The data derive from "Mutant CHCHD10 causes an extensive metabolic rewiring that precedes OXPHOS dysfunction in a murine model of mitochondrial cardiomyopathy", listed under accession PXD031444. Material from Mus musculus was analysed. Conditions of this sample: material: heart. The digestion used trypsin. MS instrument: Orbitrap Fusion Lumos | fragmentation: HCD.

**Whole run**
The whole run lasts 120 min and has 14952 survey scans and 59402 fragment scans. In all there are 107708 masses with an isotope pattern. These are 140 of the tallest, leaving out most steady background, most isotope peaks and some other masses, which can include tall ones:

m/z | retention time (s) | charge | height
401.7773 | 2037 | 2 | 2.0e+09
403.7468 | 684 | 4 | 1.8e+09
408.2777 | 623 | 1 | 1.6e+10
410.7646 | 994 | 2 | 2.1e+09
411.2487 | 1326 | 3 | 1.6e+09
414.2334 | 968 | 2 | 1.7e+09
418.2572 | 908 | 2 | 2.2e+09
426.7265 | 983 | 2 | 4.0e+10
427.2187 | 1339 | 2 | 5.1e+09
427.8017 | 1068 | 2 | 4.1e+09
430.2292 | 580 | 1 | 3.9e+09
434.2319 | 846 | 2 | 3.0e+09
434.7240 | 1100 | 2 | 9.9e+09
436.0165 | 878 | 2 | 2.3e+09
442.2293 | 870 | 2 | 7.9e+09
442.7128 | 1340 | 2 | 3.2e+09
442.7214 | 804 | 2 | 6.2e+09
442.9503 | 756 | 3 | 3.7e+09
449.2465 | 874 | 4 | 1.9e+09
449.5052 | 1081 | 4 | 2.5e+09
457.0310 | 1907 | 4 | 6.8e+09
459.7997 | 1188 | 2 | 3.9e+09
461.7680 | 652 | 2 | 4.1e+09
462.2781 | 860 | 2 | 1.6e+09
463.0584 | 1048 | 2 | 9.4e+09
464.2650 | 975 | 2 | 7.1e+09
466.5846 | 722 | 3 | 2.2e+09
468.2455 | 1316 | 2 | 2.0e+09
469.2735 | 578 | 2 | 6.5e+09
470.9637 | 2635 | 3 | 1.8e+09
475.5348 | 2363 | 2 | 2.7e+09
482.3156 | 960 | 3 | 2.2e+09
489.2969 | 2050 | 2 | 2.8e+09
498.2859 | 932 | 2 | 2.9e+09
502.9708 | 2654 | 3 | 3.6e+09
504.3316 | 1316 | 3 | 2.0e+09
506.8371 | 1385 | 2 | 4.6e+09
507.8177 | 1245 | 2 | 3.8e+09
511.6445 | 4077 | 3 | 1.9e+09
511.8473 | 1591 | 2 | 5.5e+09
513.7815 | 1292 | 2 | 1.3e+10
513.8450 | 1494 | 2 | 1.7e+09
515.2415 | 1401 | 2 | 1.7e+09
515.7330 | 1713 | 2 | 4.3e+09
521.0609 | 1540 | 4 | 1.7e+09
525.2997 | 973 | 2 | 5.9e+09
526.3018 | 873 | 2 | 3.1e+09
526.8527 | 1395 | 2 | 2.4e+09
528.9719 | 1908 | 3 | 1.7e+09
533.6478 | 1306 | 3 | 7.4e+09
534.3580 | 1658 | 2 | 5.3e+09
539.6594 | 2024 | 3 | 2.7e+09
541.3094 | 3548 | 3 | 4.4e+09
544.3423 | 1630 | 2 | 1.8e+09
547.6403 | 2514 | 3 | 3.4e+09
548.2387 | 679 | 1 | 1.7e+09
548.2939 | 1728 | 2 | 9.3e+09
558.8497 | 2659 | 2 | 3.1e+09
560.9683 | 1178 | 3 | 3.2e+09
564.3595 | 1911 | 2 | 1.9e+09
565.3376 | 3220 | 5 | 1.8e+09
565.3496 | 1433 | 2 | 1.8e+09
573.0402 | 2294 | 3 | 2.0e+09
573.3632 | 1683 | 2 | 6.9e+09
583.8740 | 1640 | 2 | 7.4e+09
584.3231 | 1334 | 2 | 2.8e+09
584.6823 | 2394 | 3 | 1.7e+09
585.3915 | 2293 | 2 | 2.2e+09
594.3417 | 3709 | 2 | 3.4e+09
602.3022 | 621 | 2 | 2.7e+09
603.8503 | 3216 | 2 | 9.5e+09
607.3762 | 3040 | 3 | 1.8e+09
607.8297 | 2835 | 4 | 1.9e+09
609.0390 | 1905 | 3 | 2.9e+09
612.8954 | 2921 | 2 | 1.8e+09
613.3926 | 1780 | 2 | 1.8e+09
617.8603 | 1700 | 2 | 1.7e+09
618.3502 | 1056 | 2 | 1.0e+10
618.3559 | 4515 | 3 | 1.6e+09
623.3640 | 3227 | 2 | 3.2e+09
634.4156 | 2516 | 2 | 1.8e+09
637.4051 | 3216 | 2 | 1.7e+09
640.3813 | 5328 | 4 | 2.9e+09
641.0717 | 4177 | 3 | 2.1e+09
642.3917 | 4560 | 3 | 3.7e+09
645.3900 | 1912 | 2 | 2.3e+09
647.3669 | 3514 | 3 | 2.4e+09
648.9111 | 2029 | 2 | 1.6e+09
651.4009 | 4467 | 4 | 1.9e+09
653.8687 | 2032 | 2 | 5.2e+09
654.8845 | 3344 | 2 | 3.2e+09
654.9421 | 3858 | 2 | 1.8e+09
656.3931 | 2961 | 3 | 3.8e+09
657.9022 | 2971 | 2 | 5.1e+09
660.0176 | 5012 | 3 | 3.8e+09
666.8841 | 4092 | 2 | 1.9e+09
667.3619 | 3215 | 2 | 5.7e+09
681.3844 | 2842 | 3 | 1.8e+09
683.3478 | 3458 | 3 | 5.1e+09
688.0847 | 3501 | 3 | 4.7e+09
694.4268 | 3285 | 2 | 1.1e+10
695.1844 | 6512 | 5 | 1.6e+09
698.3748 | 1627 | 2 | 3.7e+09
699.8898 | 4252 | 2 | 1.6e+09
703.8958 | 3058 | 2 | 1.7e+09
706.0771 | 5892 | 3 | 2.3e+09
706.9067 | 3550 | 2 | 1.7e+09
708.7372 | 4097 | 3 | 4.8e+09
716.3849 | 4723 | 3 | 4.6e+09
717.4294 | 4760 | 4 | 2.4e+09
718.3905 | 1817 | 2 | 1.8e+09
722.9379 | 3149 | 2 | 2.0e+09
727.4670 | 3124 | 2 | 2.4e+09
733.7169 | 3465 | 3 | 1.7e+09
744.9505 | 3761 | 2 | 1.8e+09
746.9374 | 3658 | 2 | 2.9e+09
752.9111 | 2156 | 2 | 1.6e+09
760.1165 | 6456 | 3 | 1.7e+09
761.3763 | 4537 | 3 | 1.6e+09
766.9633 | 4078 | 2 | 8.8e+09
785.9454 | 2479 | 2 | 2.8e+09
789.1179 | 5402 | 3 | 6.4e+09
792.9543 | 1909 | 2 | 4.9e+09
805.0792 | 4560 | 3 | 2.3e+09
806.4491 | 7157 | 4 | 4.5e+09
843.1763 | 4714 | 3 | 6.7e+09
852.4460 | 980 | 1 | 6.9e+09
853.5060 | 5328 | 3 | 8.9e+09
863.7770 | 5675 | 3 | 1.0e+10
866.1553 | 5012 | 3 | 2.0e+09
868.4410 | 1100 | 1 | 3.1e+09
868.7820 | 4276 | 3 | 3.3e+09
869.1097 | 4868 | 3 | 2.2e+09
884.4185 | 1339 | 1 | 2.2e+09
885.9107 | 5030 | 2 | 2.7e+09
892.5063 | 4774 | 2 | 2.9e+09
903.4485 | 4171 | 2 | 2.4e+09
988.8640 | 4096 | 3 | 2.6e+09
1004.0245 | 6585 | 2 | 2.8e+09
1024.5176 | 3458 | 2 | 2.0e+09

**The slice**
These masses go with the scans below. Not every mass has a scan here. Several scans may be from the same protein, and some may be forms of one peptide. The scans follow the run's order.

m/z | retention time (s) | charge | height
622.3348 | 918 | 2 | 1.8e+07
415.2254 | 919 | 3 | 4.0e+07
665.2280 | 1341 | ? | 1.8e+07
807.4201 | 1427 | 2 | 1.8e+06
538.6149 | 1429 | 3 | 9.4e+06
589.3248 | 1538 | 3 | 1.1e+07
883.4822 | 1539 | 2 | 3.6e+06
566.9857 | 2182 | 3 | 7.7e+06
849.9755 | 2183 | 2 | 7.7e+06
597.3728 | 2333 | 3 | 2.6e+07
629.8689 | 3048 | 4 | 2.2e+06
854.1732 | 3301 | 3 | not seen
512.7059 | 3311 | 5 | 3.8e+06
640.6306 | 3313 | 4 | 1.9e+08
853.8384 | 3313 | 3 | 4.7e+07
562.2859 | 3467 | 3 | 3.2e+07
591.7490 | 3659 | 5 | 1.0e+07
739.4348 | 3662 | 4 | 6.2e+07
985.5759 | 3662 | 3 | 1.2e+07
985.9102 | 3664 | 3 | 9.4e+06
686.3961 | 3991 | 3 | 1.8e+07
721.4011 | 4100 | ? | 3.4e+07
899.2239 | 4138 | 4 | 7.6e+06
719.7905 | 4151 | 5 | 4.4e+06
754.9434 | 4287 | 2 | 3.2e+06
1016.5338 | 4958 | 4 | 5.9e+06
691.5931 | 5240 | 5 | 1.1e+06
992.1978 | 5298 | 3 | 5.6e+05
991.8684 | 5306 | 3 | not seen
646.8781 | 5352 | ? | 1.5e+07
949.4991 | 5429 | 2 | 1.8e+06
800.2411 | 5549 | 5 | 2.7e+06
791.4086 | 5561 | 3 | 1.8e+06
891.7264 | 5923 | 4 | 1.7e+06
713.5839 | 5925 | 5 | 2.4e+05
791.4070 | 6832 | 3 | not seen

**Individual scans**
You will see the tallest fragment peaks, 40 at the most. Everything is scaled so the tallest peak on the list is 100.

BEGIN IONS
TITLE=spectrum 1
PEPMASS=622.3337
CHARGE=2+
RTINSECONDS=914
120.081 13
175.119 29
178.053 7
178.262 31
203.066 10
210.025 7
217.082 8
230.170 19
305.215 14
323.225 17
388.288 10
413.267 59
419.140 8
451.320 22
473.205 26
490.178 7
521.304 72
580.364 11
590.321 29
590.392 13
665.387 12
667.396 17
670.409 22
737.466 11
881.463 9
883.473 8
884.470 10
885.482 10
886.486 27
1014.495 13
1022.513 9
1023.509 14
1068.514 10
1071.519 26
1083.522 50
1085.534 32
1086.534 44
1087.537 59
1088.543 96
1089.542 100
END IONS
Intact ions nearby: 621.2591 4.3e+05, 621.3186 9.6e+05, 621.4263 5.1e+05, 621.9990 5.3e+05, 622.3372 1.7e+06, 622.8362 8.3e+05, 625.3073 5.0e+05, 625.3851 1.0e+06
Explained peaks: y1 at 175.119, y4^2+ at 413.267, y6^2+ at 521.304, b2 at 203.066, b4 at 419.140, b5 at 490.178, y2-17 at 590.392, y3-17 at 737.466, immonium F at 120.081, intact tag at 305.215
First choice: SDTDAFK(+304.21)R (prob. 95%)

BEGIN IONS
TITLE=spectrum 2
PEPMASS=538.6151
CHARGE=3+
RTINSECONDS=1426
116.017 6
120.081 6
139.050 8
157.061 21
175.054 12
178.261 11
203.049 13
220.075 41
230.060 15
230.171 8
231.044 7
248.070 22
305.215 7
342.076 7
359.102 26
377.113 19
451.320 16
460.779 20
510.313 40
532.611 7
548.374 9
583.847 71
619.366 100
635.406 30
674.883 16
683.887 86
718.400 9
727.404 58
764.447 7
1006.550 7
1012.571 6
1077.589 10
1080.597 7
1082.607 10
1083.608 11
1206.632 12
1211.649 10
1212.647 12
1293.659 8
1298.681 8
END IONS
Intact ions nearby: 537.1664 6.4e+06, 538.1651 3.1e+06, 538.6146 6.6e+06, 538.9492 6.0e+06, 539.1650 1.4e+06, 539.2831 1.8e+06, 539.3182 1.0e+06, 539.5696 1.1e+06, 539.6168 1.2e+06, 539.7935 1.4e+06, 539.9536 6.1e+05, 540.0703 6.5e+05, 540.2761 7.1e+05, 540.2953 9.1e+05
Explained peaks: y1 at 451.320, y3 at 635.406, y4 at 764.447, y5^2+ at 460.779, y6^2+ at 510.313, y7^2+ at 583.847, y8^2+ at 619.366, y9^2+ at 683.887, y10^2+ at 727.404, b2 at 248.070, b3 at 377.113, y9-18^2+ at 674.883, y10-18^2+ at 718.400, b2-18 at 230.060, b3-18 at 359.102, a2 at 220.075, precursor-18^3+ at 532.611, immonium F at 120.081, intact tag at 305.215
First choice: C(+57.02)SEAFVREPSK(+304.21) (prob. 99%)

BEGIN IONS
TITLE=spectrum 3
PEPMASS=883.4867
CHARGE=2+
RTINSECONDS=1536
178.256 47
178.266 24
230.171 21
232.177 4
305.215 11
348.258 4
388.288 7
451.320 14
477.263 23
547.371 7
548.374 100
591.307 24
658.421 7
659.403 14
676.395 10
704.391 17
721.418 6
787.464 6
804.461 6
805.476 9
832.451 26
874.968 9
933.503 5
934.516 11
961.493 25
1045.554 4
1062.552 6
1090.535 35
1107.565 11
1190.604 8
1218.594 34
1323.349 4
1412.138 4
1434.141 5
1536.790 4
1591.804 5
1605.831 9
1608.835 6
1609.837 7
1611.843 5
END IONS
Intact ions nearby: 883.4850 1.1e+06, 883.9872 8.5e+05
Explained peaks: y1 at 451.320, y2 at 548.374, y4 at 805.476, y5 at 934.516, b2 at 477.263, b3 at 591.307, b4 at 704.391, b5 at 832.451, b6 at 961.493, b7 at 1090.535, b8 at 1218.594, y3-18 at 658.421, y3-17 at 659.403, y4-18 at 787.464, y6-17 at 1045.554, a4 at 676.395, a6 at 933.503, a8 at 1190.604, precursor-17^2+ at 874.968, intact tag at 305.215
First choice: (+304.21)-GDNLQEEQPK(+304.21) (prob. 99%)

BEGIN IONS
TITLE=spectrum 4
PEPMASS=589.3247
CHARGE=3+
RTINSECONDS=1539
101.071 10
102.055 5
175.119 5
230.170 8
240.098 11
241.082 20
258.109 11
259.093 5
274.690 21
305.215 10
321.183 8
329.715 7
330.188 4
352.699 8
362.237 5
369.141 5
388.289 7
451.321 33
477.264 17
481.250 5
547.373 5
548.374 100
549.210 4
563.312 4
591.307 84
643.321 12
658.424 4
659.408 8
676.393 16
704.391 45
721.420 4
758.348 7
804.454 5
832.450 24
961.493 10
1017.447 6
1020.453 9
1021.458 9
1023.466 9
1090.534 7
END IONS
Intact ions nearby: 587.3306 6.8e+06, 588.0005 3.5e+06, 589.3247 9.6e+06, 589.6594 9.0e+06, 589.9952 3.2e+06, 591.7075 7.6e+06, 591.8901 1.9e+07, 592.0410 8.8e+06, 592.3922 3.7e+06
The same neutral mass as scan 3, in a different charge state and at about the same time. The peaks in common include that scan's b2, b3, b4, b5, b6, b7, y1 and y2.
Explained peaks: y1 at 451.321, y2 at 548.374, y2^2+ at 274.690, b1 at 362.237, b2 at 477.264, b3 at 591.307, b4 at 704.391, b5 at 832.450, b6 at 961.493, b7 at 1090.534, y3-18 at 658.424, y3-17 at 659.408, a3 at 563.312, a4 at 676.393, a5 at 804.454, int(QE-18) at 240.098, int(EE-18) at 241.082, int(QE) at 258.109, int(EE) at 259.093, immonium Q at 101.071, immonium E at 102.055, intact tag at 305.215
First choice: (+304.21)-GDNLQEEQPK(+304.21) (prob. 99%)

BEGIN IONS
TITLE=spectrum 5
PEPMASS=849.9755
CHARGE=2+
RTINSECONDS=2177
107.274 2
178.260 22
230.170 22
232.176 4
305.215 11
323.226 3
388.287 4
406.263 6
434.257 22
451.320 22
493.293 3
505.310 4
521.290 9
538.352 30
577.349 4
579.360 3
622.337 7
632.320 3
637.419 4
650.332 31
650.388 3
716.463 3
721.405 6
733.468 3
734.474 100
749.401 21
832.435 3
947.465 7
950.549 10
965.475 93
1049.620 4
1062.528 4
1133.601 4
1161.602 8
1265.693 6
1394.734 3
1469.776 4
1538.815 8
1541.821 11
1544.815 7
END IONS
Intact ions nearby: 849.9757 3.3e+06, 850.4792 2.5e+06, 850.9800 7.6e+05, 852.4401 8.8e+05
Explained peaks: y1 at 451.320, y2 at 538.352, y3 at 637.419, y4 at 734.474, y6 at 950.549, y7 at 1049.620, y9 at 1265.693, b1 at 434.257, b2 at 521.290, b3 at 650.332, b4 at 749.401, b6 at 965.475, b7 at 1062.528, b8 at 1161.602, y4-18 at 716.463, b3-18 at 632.320, b5-18 at 832.435, b6-18 at 947.465, a1 at 406.263, a2 at 493.293, a3 at 622.337, a4 at 721.405, a8 at 1133.601, intact tag at 305.215
First choice: (+304.21)-ESEVTDPVSK(+304.21) (prob. 99%)

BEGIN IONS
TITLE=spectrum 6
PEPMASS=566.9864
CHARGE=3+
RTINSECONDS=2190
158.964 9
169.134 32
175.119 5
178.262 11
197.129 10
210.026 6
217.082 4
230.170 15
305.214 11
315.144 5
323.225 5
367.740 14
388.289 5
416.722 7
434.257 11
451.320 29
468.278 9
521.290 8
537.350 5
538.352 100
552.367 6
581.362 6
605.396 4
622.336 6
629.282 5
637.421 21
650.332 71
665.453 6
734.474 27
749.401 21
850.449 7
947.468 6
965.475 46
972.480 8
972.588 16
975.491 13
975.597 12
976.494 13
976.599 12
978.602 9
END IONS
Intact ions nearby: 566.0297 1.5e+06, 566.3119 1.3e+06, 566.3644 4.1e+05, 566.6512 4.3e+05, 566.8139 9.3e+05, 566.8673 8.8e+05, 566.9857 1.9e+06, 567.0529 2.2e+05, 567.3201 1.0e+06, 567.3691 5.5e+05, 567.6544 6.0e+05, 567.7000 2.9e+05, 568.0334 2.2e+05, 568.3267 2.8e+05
Same neutral mass as scan 5, at another charge and at about the same time. Shared peaks include that scan's b2, b3, b4, b6, y1, y2, y3 and y4.
Explained peaks: y1 at 451.320, y2 at 538.352, y3 at 637.421, y4 at 734.474, y4^2+ at 367.740, b1 at 434.257, b2 at 521.290, b3 at 650.332, b4 at 749.401, b5 at 850.449, b6 at 965.475, b6-18 at 947.468, a3 at 622.336, int(PV-28) at 169.134, int(PV) at 197.129, int(SE) at 217.082, intact tag at 305.214
First choice: (+304.21)-ESEVTDPVSK(+304.21) (prob. 99%)

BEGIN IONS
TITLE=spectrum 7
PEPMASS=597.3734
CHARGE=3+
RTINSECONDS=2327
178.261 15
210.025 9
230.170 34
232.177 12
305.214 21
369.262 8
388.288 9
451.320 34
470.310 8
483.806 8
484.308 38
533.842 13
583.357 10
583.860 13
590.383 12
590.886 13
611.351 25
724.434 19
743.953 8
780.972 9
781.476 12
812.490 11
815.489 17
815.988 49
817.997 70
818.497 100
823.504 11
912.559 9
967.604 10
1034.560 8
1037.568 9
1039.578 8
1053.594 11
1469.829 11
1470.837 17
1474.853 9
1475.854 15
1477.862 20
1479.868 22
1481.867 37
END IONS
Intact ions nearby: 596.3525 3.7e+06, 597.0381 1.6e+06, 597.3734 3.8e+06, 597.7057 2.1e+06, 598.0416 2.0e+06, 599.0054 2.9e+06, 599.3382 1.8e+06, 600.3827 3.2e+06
Explained peaks: y1 at 451.320, y2 at 611.351, y3 at 724.434, y4 at 823.504, y6 at 1053.594, b1^2+ at 369.262, b3 at 967.604, b3^2+ at 484.308, b4^2+ at 533.842, b5^2+ at 590.383, intact tag at 305.214, b5^2+ iso1 at 590.886
First choice: (+304.21)-K(+304.21)TEVLC(+57.02)K(+304.21) (prob. 99%)

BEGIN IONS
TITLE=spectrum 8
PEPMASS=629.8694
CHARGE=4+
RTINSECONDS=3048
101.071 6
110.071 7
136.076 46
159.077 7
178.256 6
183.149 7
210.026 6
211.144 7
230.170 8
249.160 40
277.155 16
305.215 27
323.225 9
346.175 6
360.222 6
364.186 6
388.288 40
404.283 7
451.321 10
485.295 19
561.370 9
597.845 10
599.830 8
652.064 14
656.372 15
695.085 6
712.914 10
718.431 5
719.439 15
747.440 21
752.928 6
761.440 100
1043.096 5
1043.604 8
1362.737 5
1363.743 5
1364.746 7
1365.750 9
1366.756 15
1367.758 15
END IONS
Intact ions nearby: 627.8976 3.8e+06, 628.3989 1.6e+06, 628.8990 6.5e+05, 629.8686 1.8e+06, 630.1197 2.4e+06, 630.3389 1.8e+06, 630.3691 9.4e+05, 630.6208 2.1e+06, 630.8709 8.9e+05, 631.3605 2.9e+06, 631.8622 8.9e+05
Explained peaks: y1 at 451.321, y5^2+ at 485.295, y7^2+ at 599.830, y8^2+ at 656.372, y9^2+ at 712.914, y10^2+ at 761.440, y11^3+ at 652.064, y13^3+ at 718.431, y14^3+ at 747.440, b2 at 277.155, b3 at 364.186, y10-17^2+ at 752.928, b3-18 at 346.175, a2 at 249.160, int(SA) at 159.077, int(PL-28) at 183.149, int(PL) at 211.144, int(QK(+304.21)) at 561.370, int(SAQK(+304.21)) at 719.439, immonium Q at 101.071, immonium Y at 136.076, intact tag at 305.215
First choice: YLSAQK(+304.21)PLLNDSQFRK(+304.21) (prob. 99%)

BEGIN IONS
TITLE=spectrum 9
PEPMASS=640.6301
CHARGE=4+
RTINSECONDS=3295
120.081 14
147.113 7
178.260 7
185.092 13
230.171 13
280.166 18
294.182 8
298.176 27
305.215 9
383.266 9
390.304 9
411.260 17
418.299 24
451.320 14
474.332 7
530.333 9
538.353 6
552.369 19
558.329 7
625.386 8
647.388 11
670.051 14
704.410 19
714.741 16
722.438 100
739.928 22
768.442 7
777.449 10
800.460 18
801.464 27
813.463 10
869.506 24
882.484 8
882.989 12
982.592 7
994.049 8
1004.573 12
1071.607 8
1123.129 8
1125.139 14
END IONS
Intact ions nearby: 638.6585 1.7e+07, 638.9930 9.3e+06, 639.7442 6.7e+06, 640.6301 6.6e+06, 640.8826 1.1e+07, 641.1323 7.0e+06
Explained peaks: y1 at 451.320, y2 at 552.369, y4 at 768.442, y13^2+ at 1071.607, y13^3+ at 714.741, b1 at 418.299, b3^2+ at 474.332, b12^2+ at 1004.573, b12^3+ at 670.051, a1 at 390.304, immonium F at 120.081, intact tag at 305.215
First choice: (+304.21)-IPK(+304.21)PSRDELFTDTK(+304.21) (prob. 90%)

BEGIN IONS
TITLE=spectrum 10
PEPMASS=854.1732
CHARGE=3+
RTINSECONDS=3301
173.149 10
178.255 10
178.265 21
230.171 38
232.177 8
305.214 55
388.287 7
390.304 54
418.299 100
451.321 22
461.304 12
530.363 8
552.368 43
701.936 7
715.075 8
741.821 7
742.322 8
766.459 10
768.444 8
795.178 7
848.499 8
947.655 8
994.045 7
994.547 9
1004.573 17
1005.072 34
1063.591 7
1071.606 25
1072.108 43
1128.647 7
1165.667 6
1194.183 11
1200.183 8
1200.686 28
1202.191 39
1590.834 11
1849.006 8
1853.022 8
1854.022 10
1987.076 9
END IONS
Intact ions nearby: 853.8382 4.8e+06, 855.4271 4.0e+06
Explained peaks: y1 at 451.321, y2 at 552.368, y4 at 768.444, y13^2+ at 1071.606, b1 at 418.299, b3 at 947.655, b7^2+ at 701.936, b8^2+ at 766.459, b12^2+ at 1004.573, a1 at 390.304, intact tag at 305.214, b12^2+ iso1 at 1005.072, y13^2+ iso1 at 1072.108
First choice: (+304.21)-IPK(+304.21)PSRDELFTDTK(+304.21) selected as M+1 (prob. 99%)

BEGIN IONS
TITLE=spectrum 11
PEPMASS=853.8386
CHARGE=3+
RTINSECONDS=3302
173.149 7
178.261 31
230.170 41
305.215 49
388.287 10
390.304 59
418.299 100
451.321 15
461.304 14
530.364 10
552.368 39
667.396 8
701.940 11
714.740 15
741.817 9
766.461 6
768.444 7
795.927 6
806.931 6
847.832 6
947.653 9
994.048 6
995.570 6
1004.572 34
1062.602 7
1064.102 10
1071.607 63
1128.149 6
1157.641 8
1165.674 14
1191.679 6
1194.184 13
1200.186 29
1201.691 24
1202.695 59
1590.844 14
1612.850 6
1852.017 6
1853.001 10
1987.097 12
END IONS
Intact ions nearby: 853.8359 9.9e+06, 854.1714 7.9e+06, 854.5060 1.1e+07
Same neutral mass as scan 9, at another charge and at about the same time. The peaks in common include scan 9's b1, b12^2+, y1, y2, y4, y13^2+ and y13^3+.
Explained peaks: y1 at 451.321, y2 at 552.368, y3 at 667.396, y4 at 768.444, y7 at 1157.641, y11 at 1612.850, y11^2+ at 806.931, y13^2+ at 1071.607, y13^3+ at 714.740, b1 at 418.299, b3 at 947.653, b7^2+ at 701.940, b8^2+ at 766.461, b12^2+ at 1004.572, y13-18^2+ at 1062.602, b12-18^2+ at 995.570, a1 at 390.304, precursor-18^3+ at 847.832, int(PK(+304.21)) at 530.364, intact tag at 305.215
First choice: (+304.21)-IPK(+304.21)PSRDELFTDTK(+304.21) (prob. 99%)

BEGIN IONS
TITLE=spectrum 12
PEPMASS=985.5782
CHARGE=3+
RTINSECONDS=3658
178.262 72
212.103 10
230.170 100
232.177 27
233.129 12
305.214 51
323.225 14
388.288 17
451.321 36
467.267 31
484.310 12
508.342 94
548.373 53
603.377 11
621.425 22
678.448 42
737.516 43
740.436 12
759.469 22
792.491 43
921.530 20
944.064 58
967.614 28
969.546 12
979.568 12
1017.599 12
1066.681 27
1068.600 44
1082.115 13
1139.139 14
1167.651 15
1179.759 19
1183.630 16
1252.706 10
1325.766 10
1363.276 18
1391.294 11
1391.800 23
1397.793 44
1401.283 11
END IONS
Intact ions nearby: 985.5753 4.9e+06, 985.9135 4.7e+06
Relative to scan 7, this peptide measures about 1164.61 Da heavier. Recurring here: that scan's b3, b3^2+ and y1.
Explained peaks: y1 at 451.321, y2 at 508.342, y3 at 621.425, y4 at 678.448, y5 at 792.491, y6 at 921.530, y7 at 1068.600, y8 at 1183.630, b1 at 737.516, b3 at 967.614, b3^2+ at 484.310, b4 at 1066.681, b5 at 1179.759, b8^2+ at 944.064, b9^2+ at 1017.599, b10^2+ at 1082.115, b11^2+ at 1139.139, b12^2+ at 1167.651, b14^2+ at 1252.706, precursor-18^3+ at 979.568, intact tag at 305.214
First choice: (+304.21)-K(+304.21)TEVLC(+57.02)K(+304.21)DFENGIGK(+304.21) (prob. 99%)

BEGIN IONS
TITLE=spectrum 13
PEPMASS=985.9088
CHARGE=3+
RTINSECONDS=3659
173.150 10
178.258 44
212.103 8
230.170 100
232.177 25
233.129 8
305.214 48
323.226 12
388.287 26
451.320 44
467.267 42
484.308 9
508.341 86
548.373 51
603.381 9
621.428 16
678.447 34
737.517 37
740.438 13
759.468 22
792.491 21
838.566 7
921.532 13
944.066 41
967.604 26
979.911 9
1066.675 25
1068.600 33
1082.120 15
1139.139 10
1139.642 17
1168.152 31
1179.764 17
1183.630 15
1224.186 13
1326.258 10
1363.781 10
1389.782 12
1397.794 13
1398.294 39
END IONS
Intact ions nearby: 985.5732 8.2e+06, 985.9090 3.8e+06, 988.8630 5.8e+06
Explained peaks: y1 at 451.320, y2 at 508.341, y3 at 621.428, y4 at 678.447, y5 at 792.491, y6 at 921.532, y7 at 1068.600, y8 at 1183.630, b1 at 737.517, b2 at 838.566, b3 at 967.604, b3^2+ at 484.308, b4 at 1066.675, b5 at 1179.764, b8^2+ at 944.066, b10^2+ at 1082.120, b11^2+ at 1139.139, b13^2+ at 1224.186, intact tag at 305.214, b11^2+ iso1 at 1139.642
First choice: (+304.21)-K(+304.21)TEVLC(+57.02)K(+304.21)DFENGIGK(+304.21) selected as M+1 (prob. 90%)

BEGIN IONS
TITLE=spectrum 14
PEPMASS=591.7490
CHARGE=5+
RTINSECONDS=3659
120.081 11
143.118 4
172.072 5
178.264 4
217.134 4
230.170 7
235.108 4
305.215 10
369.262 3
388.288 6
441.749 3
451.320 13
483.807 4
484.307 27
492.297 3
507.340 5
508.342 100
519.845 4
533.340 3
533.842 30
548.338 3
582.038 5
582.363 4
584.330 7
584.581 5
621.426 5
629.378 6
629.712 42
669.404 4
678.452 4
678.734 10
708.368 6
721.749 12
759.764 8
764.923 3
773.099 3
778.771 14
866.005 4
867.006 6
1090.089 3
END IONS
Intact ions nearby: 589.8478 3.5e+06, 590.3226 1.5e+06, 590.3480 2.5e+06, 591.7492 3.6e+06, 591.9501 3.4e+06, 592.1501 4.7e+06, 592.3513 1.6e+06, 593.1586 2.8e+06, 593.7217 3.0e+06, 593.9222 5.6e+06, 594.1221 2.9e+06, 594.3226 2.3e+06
The same neutral mass as scan 12, in a different charge state and at about the same time. Recurring here: scan 12's b3^2+, y1, y2, y3 and y4.
Explained peaks: y1 at 451.320, y2 at 508.342, y3 at 621.426, y4 at 678.452, b1^2+ at 369.262, b3^2+ at 484.307, b4^2+ at 533.842, b8^3+ at 629.712, b9^3+ at 678.734, b10^3+ at 721.749, b11^3+ at 759.764, b12^3+ at 778.771, int(NG) at 172.072, int(K(+304.21)D) at 548.338, int(C(+57.02)K(+304.21)D) at 708.368, immonium F at 120.081, intact tag at 305.215
First choice: (+304.21)-K(+304.21)TEVLC(+57.02)K(+304.21)DFENGIGK(+304.21) (prob. 99%)

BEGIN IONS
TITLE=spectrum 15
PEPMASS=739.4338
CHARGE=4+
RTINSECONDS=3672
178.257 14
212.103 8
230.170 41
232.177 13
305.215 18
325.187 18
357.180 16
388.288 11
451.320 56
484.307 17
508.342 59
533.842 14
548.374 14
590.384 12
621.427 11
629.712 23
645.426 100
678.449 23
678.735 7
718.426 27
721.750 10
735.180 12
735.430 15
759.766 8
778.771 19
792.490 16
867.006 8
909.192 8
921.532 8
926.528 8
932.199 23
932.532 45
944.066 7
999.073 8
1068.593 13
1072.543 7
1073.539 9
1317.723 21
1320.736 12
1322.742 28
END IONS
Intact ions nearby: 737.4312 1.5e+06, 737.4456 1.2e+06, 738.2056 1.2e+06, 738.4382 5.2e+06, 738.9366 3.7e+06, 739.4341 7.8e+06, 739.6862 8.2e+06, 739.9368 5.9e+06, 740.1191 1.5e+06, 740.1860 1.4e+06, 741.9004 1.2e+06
Same neutral mass as scan 14, at another charge and at about the same time. Recurring here: that scan's b9^3+, b10^3+, b11^3+, b12^3+, y1, y2, y3 and y4.
Explained peaks: y1 at 451.320, y2 at 508.342, y3 at 621.427, y4 at 678.449, y5 at 792.490, y6 at 921.532, y7 at 1068.593, b3^2+ at 484.307, b4^2+ at 533.842, b5^2+ at 590.384, b8^2+ at 944.066, b8^3+ at 629.712, b9^3+ at 678.735, b10^3+ at 721.750, b11^3+ at 759.766, b12^3+ at 778.771, precursor-17^4+ at 735.180, intact tag at 305.215, precursor-17^4+ iso1 at 735.430
First choice: (+304.21)-K(+304.21)TEVLC(+57.02)K(+304.21)DFENGIGK(+304.21) (prob. 99%)

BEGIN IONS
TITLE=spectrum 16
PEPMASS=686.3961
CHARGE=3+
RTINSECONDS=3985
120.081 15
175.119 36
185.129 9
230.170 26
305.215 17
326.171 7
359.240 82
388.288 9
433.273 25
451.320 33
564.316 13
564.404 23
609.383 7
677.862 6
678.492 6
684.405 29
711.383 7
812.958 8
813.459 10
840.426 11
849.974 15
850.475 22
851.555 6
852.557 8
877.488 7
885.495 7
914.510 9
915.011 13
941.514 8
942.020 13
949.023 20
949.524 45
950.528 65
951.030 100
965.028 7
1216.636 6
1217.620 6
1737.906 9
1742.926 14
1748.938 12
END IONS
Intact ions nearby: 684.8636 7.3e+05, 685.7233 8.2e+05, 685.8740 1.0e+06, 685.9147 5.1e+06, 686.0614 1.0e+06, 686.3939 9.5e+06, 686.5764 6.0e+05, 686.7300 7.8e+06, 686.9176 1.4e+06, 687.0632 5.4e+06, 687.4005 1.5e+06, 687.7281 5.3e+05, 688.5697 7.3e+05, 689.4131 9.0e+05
Explained peaks: y1 at 175.119, y3 at 359.240, y6 at 684.405, y8^2+ at 609.383, y11^2+ at 812.958, b1 at 433.273, b2 at 564.316, b3 at 711.383, b4 at 840.426, b9^2+ at 849.974, b10^2+ at 885.495, int(PLD) at 326.171, immonium F at 120.081, intact tag at 305.215, y11^2+ iso1 at 813.459, b9^2+ iso1 at 850.475
First choice: (+304.21)-QMFETK(+304.21)PLDALR (prob. 99%)

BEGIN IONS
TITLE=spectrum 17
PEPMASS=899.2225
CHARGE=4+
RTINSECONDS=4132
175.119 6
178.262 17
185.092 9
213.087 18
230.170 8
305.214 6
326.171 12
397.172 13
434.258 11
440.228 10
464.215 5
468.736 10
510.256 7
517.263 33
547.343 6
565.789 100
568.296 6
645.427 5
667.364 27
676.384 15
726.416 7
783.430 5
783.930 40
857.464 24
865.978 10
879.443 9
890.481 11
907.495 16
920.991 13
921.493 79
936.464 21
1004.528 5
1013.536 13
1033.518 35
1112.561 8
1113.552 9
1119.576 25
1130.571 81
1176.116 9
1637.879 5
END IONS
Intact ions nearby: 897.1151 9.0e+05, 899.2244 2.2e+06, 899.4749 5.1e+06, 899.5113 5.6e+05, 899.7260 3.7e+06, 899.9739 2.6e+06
Explained peaks: y1 at 175.119, y4 at 568.296, y5 at 667.364, y7 at 879.443, y8 at 936.464, y8^2+ at 468.736, y9 at 1033.518, y9^2+ at 517.263, y10 at 1130.571, y10^2+ at 565.789, b1 at 434.258, b2 at 547.343, b3 at 676.384, b5 at 890.481, b7^2+ at 726.416, b8^2+ at 783.930, b9^2+ at 857.464, b10^2+ at 921.493, b12^2+ at 1013.536, b14^2+ at 1119.576, b15^2+ at 1176.116, y10-18 at 1112.561, y10-17 at 1113.552, b12-18^2+ at 1004.528, int(PS) at 185.092, int(PD) at 213.087, int(PDL) at 326.171, int(PSPD) at 397.172, int(PPGPD) at 464.215, int(PSPDL) at 510.256, intact tag at 305.214
First choice: (+304.21)-EIEVDEK(+304.21)DFQPSPDLIPPGPDVQHQR (prob. 99%)

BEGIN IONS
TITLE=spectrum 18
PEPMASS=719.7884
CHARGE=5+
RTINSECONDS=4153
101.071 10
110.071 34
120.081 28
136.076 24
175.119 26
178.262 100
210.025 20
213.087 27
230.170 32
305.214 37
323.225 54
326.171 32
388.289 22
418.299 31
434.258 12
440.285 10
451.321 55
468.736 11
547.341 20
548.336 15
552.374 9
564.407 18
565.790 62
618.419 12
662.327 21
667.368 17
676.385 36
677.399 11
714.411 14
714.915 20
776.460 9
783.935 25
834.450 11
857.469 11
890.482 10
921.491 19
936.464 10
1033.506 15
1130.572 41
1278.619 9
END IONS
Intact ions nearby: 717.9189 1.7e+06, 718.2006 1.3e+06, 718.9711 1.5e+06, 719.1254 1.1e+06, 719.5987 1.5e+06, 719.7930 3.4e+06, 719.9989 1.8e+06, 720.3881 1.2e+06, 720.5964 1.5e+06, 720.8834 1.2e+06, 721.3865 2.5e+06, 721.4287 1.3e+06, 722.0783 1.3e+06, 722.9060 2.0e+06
Explained peaks: y1 at 175.119, y5 at 667.368, y8 at 936.464, y8^2+ at 468.736, y9 at 1033.506, y10 at 1130.572, y10^2+ at 565.790, b1 at 434.258, b2 at 547.341, b3 at 676.385, b5 at 890.482, b8^2+ at 783.935, b9^2+ at 857.469, b10^2+ at 921.491, int(PDL) at 326.171, immonium Q at 101.071, immonium H at 110.071, immonium F at 120.081, intact tag at 305.214
First choice: (+304.21)-EIEVDEK(+304.21)DFQPSPDLIPPGPDVQHQR selected as M+1 (prob. 90%)

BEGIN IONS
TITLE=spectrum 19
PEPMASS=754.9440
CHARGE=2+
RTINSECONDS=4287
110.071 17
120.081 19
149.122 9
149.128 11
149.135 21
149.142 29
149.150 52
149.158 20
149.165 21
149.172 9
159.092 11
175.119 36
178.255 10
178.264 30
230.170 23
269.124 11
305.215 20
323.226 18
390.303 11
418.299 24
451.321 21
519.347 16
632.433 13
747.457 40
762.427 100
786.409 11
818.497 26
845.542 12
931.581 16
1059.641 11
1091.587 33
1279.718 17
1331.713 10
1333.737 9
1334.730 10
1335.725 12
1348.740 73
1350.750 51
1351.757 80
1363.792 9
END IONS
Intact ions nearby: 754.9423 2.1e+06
Explained peaks: y1 at 175.119, y6 at 762.427, y9 at 1091.587, b1 at 418.299, b2 at 519.347, b3 at 632.433, b4 at 747.457, b5 at 818.497, b6 at 931.581, b7 at 1059.641, a1 at 390.303, immonium F at 120.081, intact tag at 305.215
First choice: (+304.21)-LTIDAIQFQR (prob. 99%)

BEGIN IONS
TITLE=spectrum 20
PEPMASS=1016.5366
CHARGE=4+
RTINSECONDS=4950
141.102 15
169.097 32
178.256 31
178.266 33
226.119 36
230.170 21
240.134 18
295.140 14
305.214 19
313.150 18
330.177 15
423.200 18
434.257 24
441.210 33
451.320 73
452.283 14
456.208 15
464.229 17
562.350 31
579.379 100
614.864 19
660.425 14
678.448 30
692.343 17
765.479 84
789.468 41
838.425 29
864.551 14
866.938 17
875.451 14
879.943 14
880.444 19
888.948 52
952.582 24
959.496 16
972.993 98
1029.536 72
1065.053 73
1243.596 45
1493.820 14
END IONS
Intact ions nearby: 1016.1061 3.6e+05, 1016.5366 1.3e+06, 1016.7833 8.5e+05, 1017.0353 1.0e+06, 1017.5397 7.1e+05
Explained peaks: y1 at 451.320, y2 at 579.379, y3 at 678.448, y4 at 765.479, y5 at 864.551, y12 at 1493.820, b1 at 452.283, b11^2+ at 838.425, b12^2+ at 888.948, b14^2+ at 972.993, b15^2+ at 1029.536, b16^2+ at 1065.053, y2-17 at 562.350, b12-18^2+ at 879.943, int(PA-28) at 141.102, int(PA) at 169.097, int(PQ) at 226.119, int(PAA) at 240.134, int(PQS-18) at 295.140, int(PQS) at 313.150, int(PQSQ) at 441.210, int(PAATD) at 456.208, intact tag at 305.214, b12-18^2+ iso1 at 880.444
First choice: (+304.21)-FFNEVFRDSTQTPAIAPQSQPAATDSSVSVQK(+304.21) selected as M+1 (prob. 90%)

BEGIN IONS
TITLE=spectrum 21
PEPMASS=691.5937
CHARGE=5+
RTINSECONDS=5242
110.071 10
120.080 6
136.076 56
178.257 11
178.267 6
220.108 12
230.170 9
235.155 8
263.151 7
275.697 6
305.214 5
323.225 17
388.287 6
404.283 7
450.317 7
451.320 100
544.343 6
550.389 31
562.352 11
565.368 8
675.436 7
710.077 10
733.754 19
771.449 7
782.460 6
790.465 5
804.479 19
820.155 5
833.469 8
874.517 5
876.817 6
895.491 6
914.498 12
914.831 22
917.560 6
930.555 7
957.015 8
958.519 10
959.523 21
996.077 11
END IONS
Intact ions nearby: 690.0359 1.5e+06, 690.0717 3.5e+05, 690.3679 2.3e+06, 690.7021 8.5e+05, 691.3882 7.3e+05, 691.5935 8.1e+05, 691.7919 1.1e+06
Explained peaks: none made
First choice: not identified

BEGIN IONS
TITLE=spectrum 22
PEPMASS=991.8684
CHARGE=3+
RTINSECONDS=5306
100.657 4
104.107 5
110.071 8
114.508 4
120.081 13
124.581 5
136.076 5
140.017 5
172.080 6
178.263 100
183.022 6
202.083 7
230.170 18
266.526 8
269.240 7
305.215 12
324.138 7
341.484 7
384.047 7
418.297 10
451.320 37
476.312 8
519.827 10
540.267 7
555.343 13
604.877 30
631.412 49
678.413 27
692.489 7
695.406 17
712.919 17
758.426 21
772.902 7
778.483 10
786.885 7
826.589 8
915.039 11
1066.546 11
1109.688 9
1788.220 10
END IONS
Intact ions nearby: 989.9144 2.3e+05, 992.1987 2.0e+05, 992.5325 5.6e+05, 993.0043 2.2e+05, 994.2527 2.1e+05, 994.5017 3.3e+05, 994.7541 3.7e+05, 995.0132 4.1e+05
Explained peaks: y1 at 451.320, y3 at 695.406, b3^2+ at 476.312, b4^2+ at 519.827, b5 at 1109.688, b5^2+ at 555.343, b6^2+ at 604.877, b7^2+ at 678.413, b8^2+ at 758.426, b13^2+ at 1066.546, y3-64 at 631.412, immonium F at 120.081, intact tag at 305.215
First choice: (+304.21)-K(+304.21)VDSAVFC(+57.02)LC(+57.02)LDDFPM(+15.99)K(+304.21) (prob. 90%)

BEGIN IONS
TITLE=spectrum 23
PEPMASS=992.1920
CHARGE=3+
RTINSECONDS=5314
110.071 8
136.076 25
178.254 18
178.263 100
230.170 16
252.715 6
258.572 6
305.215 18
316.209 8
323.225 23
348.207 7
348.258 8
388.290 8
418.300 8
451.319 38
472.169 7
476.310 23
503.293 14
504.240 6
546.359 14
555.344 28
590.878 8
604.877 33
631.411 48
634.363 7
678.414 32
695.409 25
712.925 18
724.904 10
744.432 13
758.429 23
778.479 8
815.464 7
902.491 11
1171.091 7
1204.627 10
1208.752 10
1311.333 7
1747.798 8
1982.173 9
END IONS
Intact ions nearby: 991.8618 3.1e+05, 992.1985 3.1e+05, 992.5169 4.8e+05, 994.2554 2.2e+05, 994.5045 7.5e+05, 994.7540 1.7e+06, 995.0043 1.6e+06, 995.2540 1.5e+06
Explained peaks: y1 at 451.319, y3 at 695.409, y3^2+ at 348.207, b3^2+ at 476.310, b5^2+ at 555.344, b6 at 1208.752, b6^2+ at 604.877, b7^2+ at 678.414, b8^2+ at 758.429, y3-64 at 631.411, y3-64^2+ at 316.209, y4-64 at 778.479, intact tag at 305.215
First choice: (+304.21)-K(+304.21)VDSAVFC(+57.02)LC(+57.02)LDDFPM(+15.99)K(+304.21) selected as M+1 (prob. 70%); or (+304.21)-K(+304.21)VDSAVFC(+57.02)LC(+57.02)LDDFP(+15.99)MK(+304.21) selected as M+1 (prob. 5%)

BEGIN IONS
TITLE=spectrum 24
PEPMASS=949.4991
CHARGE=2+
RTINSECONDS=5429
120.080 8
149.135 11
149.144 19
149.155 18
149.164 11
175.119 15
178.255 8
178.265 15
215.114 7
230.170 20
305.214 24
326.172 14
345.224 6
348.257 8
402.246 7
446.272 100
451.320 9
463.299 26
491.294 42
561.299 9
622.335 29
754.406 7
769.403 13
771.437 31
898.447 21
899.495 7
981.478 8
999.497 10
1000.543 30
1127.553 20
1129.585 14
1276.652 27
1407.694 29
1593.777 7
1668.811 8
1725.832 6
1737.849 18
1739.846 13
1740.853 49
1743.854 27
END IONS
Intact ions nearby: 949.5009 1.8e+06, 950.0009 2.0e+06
Explained peaks: y1 at 175.119, y3 at 345.224, y4 at 446.272, y5 at 561.299, y7 at 771.437, y8 at 899.495, y9 at 1000.543, y10 at 1129.585, y11 at 1276.652, y12 at 1407.694, b1 at 491.294, b2 at 622.335, b3 at 769.403, b4 at 898.447, b5 at 999.497, b6 at 1127.553, y2-17 at 215.114, y7-17 at 754.406, b5-18 at 981.478, a1 at 463.299, int(PLD) at 326.172, immonium F at 120.080, intact tag at 305.214
First choice: (+304.21)-WMFETQPLDTLGR (prob. 99%)

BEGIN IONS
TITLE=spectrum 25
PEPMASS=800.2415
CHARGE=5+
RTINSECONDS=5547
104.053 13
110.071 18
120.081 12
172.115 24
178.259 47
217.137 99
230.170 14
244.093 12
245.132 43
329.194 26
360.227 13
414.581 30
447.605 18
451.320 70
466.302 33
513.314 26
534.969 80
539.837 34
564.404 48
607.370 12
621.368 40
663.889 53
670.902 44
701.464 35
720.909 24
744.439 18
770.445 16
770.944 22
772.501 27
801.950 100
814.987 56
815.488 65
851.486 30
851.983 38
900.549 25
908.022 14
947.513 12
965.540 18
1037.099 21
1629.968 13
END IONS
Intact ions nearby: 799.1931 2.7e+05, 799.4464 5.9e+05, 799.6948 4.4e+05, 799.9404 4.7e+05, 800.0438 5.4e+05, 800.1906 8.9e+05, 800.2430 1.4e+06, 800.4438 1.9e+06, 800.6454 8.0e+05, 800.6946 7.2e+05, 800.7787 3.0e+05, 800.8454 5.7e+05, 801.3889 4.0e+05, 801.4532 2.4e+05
Explained peaks: y1 at 451.320, y2 at 564.404, y3 at 701.464, y4 at 772.501, y9^2+ at 663.889, y10^2+ at 720.909, y11^2+ at 770.445, b3^2+ at 466.302, b4^2+ at 539.837, b4^3+ at 360.227, b5^2+ at 621.368, b5^3+ at 414.581, b6^2+ at 670.902, b6^3+ at 447.605, b7^2+ at 744.439, b8^2+ at 801.950, b8^3+ at 534.969, b9^2+ at 851.486, b10^2+ at 908.022, b11^2+ at 965.540, int(DQ) at 244.093, immonium H at 110.071, immonium F at 120.081, y11^2+ iso1 at 770.944, b9^2+ iso1 at 851.983
First choice: (+304.21)-K(+304.21)GHFYVFDVLDQDGNIVNPSEIQAHLK(+304.21) selected as M+1 (prob. 55%); or (+304.21)-K(+304.21)GHFYVFDVLDQDGN(+0.98)IVNPSEIQAHLK(+304.21) (prob. 35%); or (+304.21)-K(+304.21)GHFYVFDVLDQ(+0.98)DGNIVNPSEIQAHLK(+304.21) (prob. 5%)

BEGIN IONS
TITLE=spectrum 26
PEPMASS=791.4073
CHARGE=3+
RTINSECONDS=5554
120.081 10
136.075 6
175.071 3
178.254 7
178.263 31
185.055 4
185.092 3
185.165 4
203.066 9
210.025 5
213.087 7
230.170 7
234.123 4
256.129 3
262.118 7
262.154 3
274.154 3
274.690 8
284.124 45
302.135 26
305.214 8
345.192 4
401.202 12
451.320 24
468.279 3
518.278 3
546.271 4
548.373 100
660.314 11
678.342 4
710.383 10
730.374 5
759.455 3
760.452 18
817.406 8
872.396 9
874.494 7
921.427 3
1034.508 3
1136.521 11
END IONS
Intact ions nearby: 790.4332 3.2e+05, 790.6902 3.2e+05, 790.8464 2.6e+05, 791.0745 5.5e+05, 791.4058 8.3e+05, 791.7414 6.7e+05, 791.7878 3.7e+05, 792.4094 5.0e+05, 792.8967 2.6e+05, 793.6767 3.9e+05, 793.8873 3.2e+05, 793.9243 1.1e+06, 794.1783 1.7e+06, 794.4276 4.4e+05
Explained peaks: y1 at 451.320, y2 at 548.373, y2^2+ at 274.690, y4 at 760.452, y5 at 874.494, b2 at 203.066, b3 at 302.135, b4 at 401.202, b2-18 at 185.055, b3-18 at 284.124, a2 at 175.071, int(PD-28) at 185.092, int(PD) at 213.087, int(NF-28) at 234.123, int(NF) at 262.118, immonium F at 120.081, intact tag at 305.214
First choice: DSVVLNFNPFM(+15.99)AFNPDPK(+304.21) (prob. 80%); or DSVVLNFNP(+15.99)FMAFNPDPK(+304.21) (prob. 5%)

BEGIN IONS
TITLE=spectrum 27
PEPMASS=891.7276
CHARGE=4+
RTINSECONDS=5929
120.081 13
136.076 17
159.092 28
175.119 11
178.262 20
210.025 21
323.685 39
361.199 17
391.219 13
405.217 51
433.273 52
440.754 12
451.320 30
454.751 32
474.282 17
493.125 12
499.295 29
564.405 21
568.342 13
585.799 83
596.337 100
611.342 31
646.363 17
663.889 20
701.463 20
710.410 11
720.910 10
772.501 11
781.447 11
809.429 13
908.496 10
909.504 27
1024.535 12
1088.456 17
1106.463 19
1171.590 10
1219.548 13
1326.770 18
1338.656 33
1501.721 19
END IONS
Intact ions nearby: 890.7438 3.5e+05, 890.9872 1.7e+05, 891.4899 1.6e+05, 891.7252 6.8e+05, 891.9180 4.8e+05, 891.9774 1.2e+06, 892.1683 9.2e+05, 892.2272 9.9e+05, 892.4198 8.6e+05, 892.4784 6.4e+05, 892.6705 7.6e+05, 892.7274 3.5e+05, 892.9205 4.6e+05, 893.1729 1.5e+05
Explained peaks: y1 at 451.320, y2 at 564.405, y3 at 701.463, y4 at 772.501, y9 at 1326.770, y9^2+ at 663.889, y10^2+ at 720.910, b2 at 499.295, b3 at 646.363, b3^2+ at 323.685, b4 at 809.429, b4^2+ at 405.217, b5 at 908.496, b5^2+ at 454.751, b7^2+ at 585.799, immonium F at 120.081, immonium Y at 136.076
First choice: (+304.21)-GHFYVFDVLDQDGNIVNPSEIQAHLK(+304.21) (prob. 90%)

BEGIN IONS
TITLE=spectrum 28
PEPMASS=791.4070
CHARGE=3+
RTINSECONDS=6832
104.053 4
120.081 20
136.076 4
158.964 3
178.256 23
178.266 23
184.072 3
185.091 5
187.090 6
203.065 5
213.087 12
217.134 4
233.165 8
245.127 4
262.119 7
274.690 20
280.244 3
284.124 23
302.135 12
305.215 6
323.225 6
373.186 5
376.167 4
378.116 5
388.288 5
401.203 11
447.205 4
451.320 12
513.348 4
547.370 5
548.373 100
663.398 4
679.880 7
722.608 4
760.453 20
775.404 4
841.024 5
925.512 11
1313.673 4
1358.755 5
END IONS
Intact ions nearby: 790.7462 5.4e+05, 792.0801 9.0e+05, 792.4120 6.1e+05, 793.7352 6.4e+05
Explained peaks: y1 at 451.320, y2 at 548.373, y2^2+ at 274.690, y3 at 663.398, y4 at 760.453, b2 at 203.065, b3 at 302.135, b4 at 401.203, b7 at 775.404, b3-18 at 284.124, int(PD-28) at 185.091, int(PD) at 213.087, int(PF-28) at 217.134, int(PF) at 245.127, int(NF) at 262.119, immonium M at 104.053, immonium F at 120.081, intact tag at 305.215
First choice: DSVVLNFNPFM(+15.99)AFNPDPK(+304.21) (prob. 85%); or DSVVLNFNP(+15.99)FMAFNPDPK(+304.21) (prob. 5%)

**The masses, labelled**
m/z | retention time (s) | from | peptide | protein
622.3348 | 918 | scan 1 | SDTDAFK(+304.21)R | Cpt2
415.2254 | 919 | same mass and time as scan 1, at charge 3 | SDTDAFK(+304.21)R | Cpt2
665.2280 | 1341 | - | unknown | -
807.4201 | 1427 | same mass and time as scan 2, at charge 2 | C(+57.02)SEAFVREPSK(+304.21) | Cpt2
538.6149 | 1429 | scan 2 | C(+57.02)SEAFVREPSK(+304.21) | Cpt2
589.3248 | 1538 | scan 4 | (+304.21)-GDNLQEEQPK(+304.21) | Xirp1
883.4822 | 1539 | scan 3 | (+304.21)-GDNLQEEQPK(+304.21) | Xirp1
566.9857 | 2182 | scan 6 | (+304.21)-ESEVTDPVSK(+304.21) | Xirp1
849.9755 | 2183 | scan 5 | (+304.21)-ESEVTDPVSK(+304.21) | Xirp1
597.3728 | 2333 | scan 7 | (+304.21)-K(+304.21)TEVLC(+57.02)K(+304.21) | Cpt2
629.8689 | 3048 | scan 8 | YLSAQK(+304.21)PLLNDSQFRK(+304.21) | Cpt2
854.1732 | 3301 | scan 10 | (+304.21)-IPK(+304.21)PSRDELFTDTK(+304.21) selected as M+1 | Cpt2
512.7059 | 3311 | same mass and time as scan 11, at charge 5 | (+304.21)-IPK(+304.21)PSRDELFTDTK(+304.21) | Cpt2
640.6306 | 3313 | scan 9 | (+304.21)-IPK(+304.21)PSRDELFTDTK(+304.21) | Cpt2
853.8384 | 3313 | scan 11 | (+304.21)-IPK(+304.21)PSRDELFTDTK(+304.21) | Cpt2
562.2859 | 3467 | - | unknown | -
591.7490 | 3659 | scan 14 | (+304.21)-K(+304.21)TEVLC(+57.02)K(+304.21)DFENGIGK(+304.21) | Cpt2
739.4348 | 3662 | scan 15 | (+304.21)-K(+304.21)TEVLC(+57.02)K(+304.21)DFENGIGK(+304.21) | Cpt2
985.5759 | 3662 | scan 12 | (+304.21)-K(+304.21)TEVLC(+57.02)K(+304.21)DFENGIGK(+304.21) | Cpt2
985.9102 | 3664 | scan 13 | (+304.21)-K(+304.21)TEVLC(+57.02)K(+304.21)DFENGIGK(+304.21) selected as M+1 | Cpt2
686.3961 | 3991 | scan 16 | (+304.21)-QMFETK(+304.21)PLDALR | Xirp1
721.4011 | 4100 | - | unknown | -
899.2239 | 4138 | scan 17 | (+304.21)-EIEVDEK(+304.21)DFQPSPDLIPPGPDVQHQR | Xirp1
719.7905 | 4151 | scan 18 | (+304.21)-EIEVDEK(+304.21)DFQPSPDLIPPGPDVQHQR selected as M+1 | Xirp1
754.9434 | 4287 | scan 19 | (+304.21)-LTIDAIQFQR | Cpt2
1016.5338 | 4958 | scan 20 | (+304.21)-FFNEVFRDSTQTPAIAPQSQPAATDSSVSVQK(+304.21) selected as M+1 | Cpt2
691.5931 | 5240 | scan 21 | unknown | -
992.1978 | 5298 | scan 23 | (+304.21)-K(+304.21)VDSAVFC(+57.02)LC(+57.02)LDDFPM(+15.99)K(+304.21) selected as M+1 (uncertain) | Cpt2, if the peptide is right
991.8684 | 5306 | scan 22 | (+304.21)-K(+304.21)VDSAVFC(+57.02)LC(+57.02)LDDFPM(+15.99)K(+304.21) | Cpt2
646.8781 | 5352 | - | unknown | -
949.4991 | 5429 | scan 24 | (+304.21)-WMFETQPLDTLGR | Xirp1
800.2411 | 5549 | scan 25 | (+304.21)-K(+304.21)GHFYVFDVLDQDGNIVNPSEIQAHLK(+304.21) selected as M+1 (uncertain) | Cpt2
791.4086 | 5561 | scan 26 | DSVVLNFNPFM(+15.99)AFNPDPK(+304.21) (site uncertain) | Cpt2
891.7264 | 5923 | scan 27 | (+304.21)-GHFYVFDVLDQDGNIVNPSEIQAHLK(+304.21) | Cpt2
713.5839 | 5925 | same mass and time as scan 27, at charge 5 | (+304.21)-GHFYVFDVLDQDGNIVNPSEIQAHLK(+304.21) | Cpt2
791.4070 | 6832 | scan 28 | DSVVLNFNPFM(+15.99)AFNPDPK(+304.21) (site uncertain) | Cpt2

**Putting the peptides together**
- Scans 1, 2, 7, 8, 9, 10, 11, 12, 13, 14, 15, 19, 20, 22, 25, 26, 27 and 28: 12 peptides of Carnitine O-palmitoyltransferase 2, mitochondrial (Cpt2, P52825). These scans cover residues 64-93, 125-142, 183-190, 226-239, 248-274, 317-333, 383-414, 441-450 and 512-522 of its 658 residues. Scan 23 may belong here too.
- Scans 3, 4, 5, 6, 16, 17, 18 and 24: 5 peptides of Xin actin-binding repeat-containing protein 1 (Xirp1, O70373). These scans cover residues 158-169, 321-346, 518-530, 615-624 and 751-760 of its 1129 residues.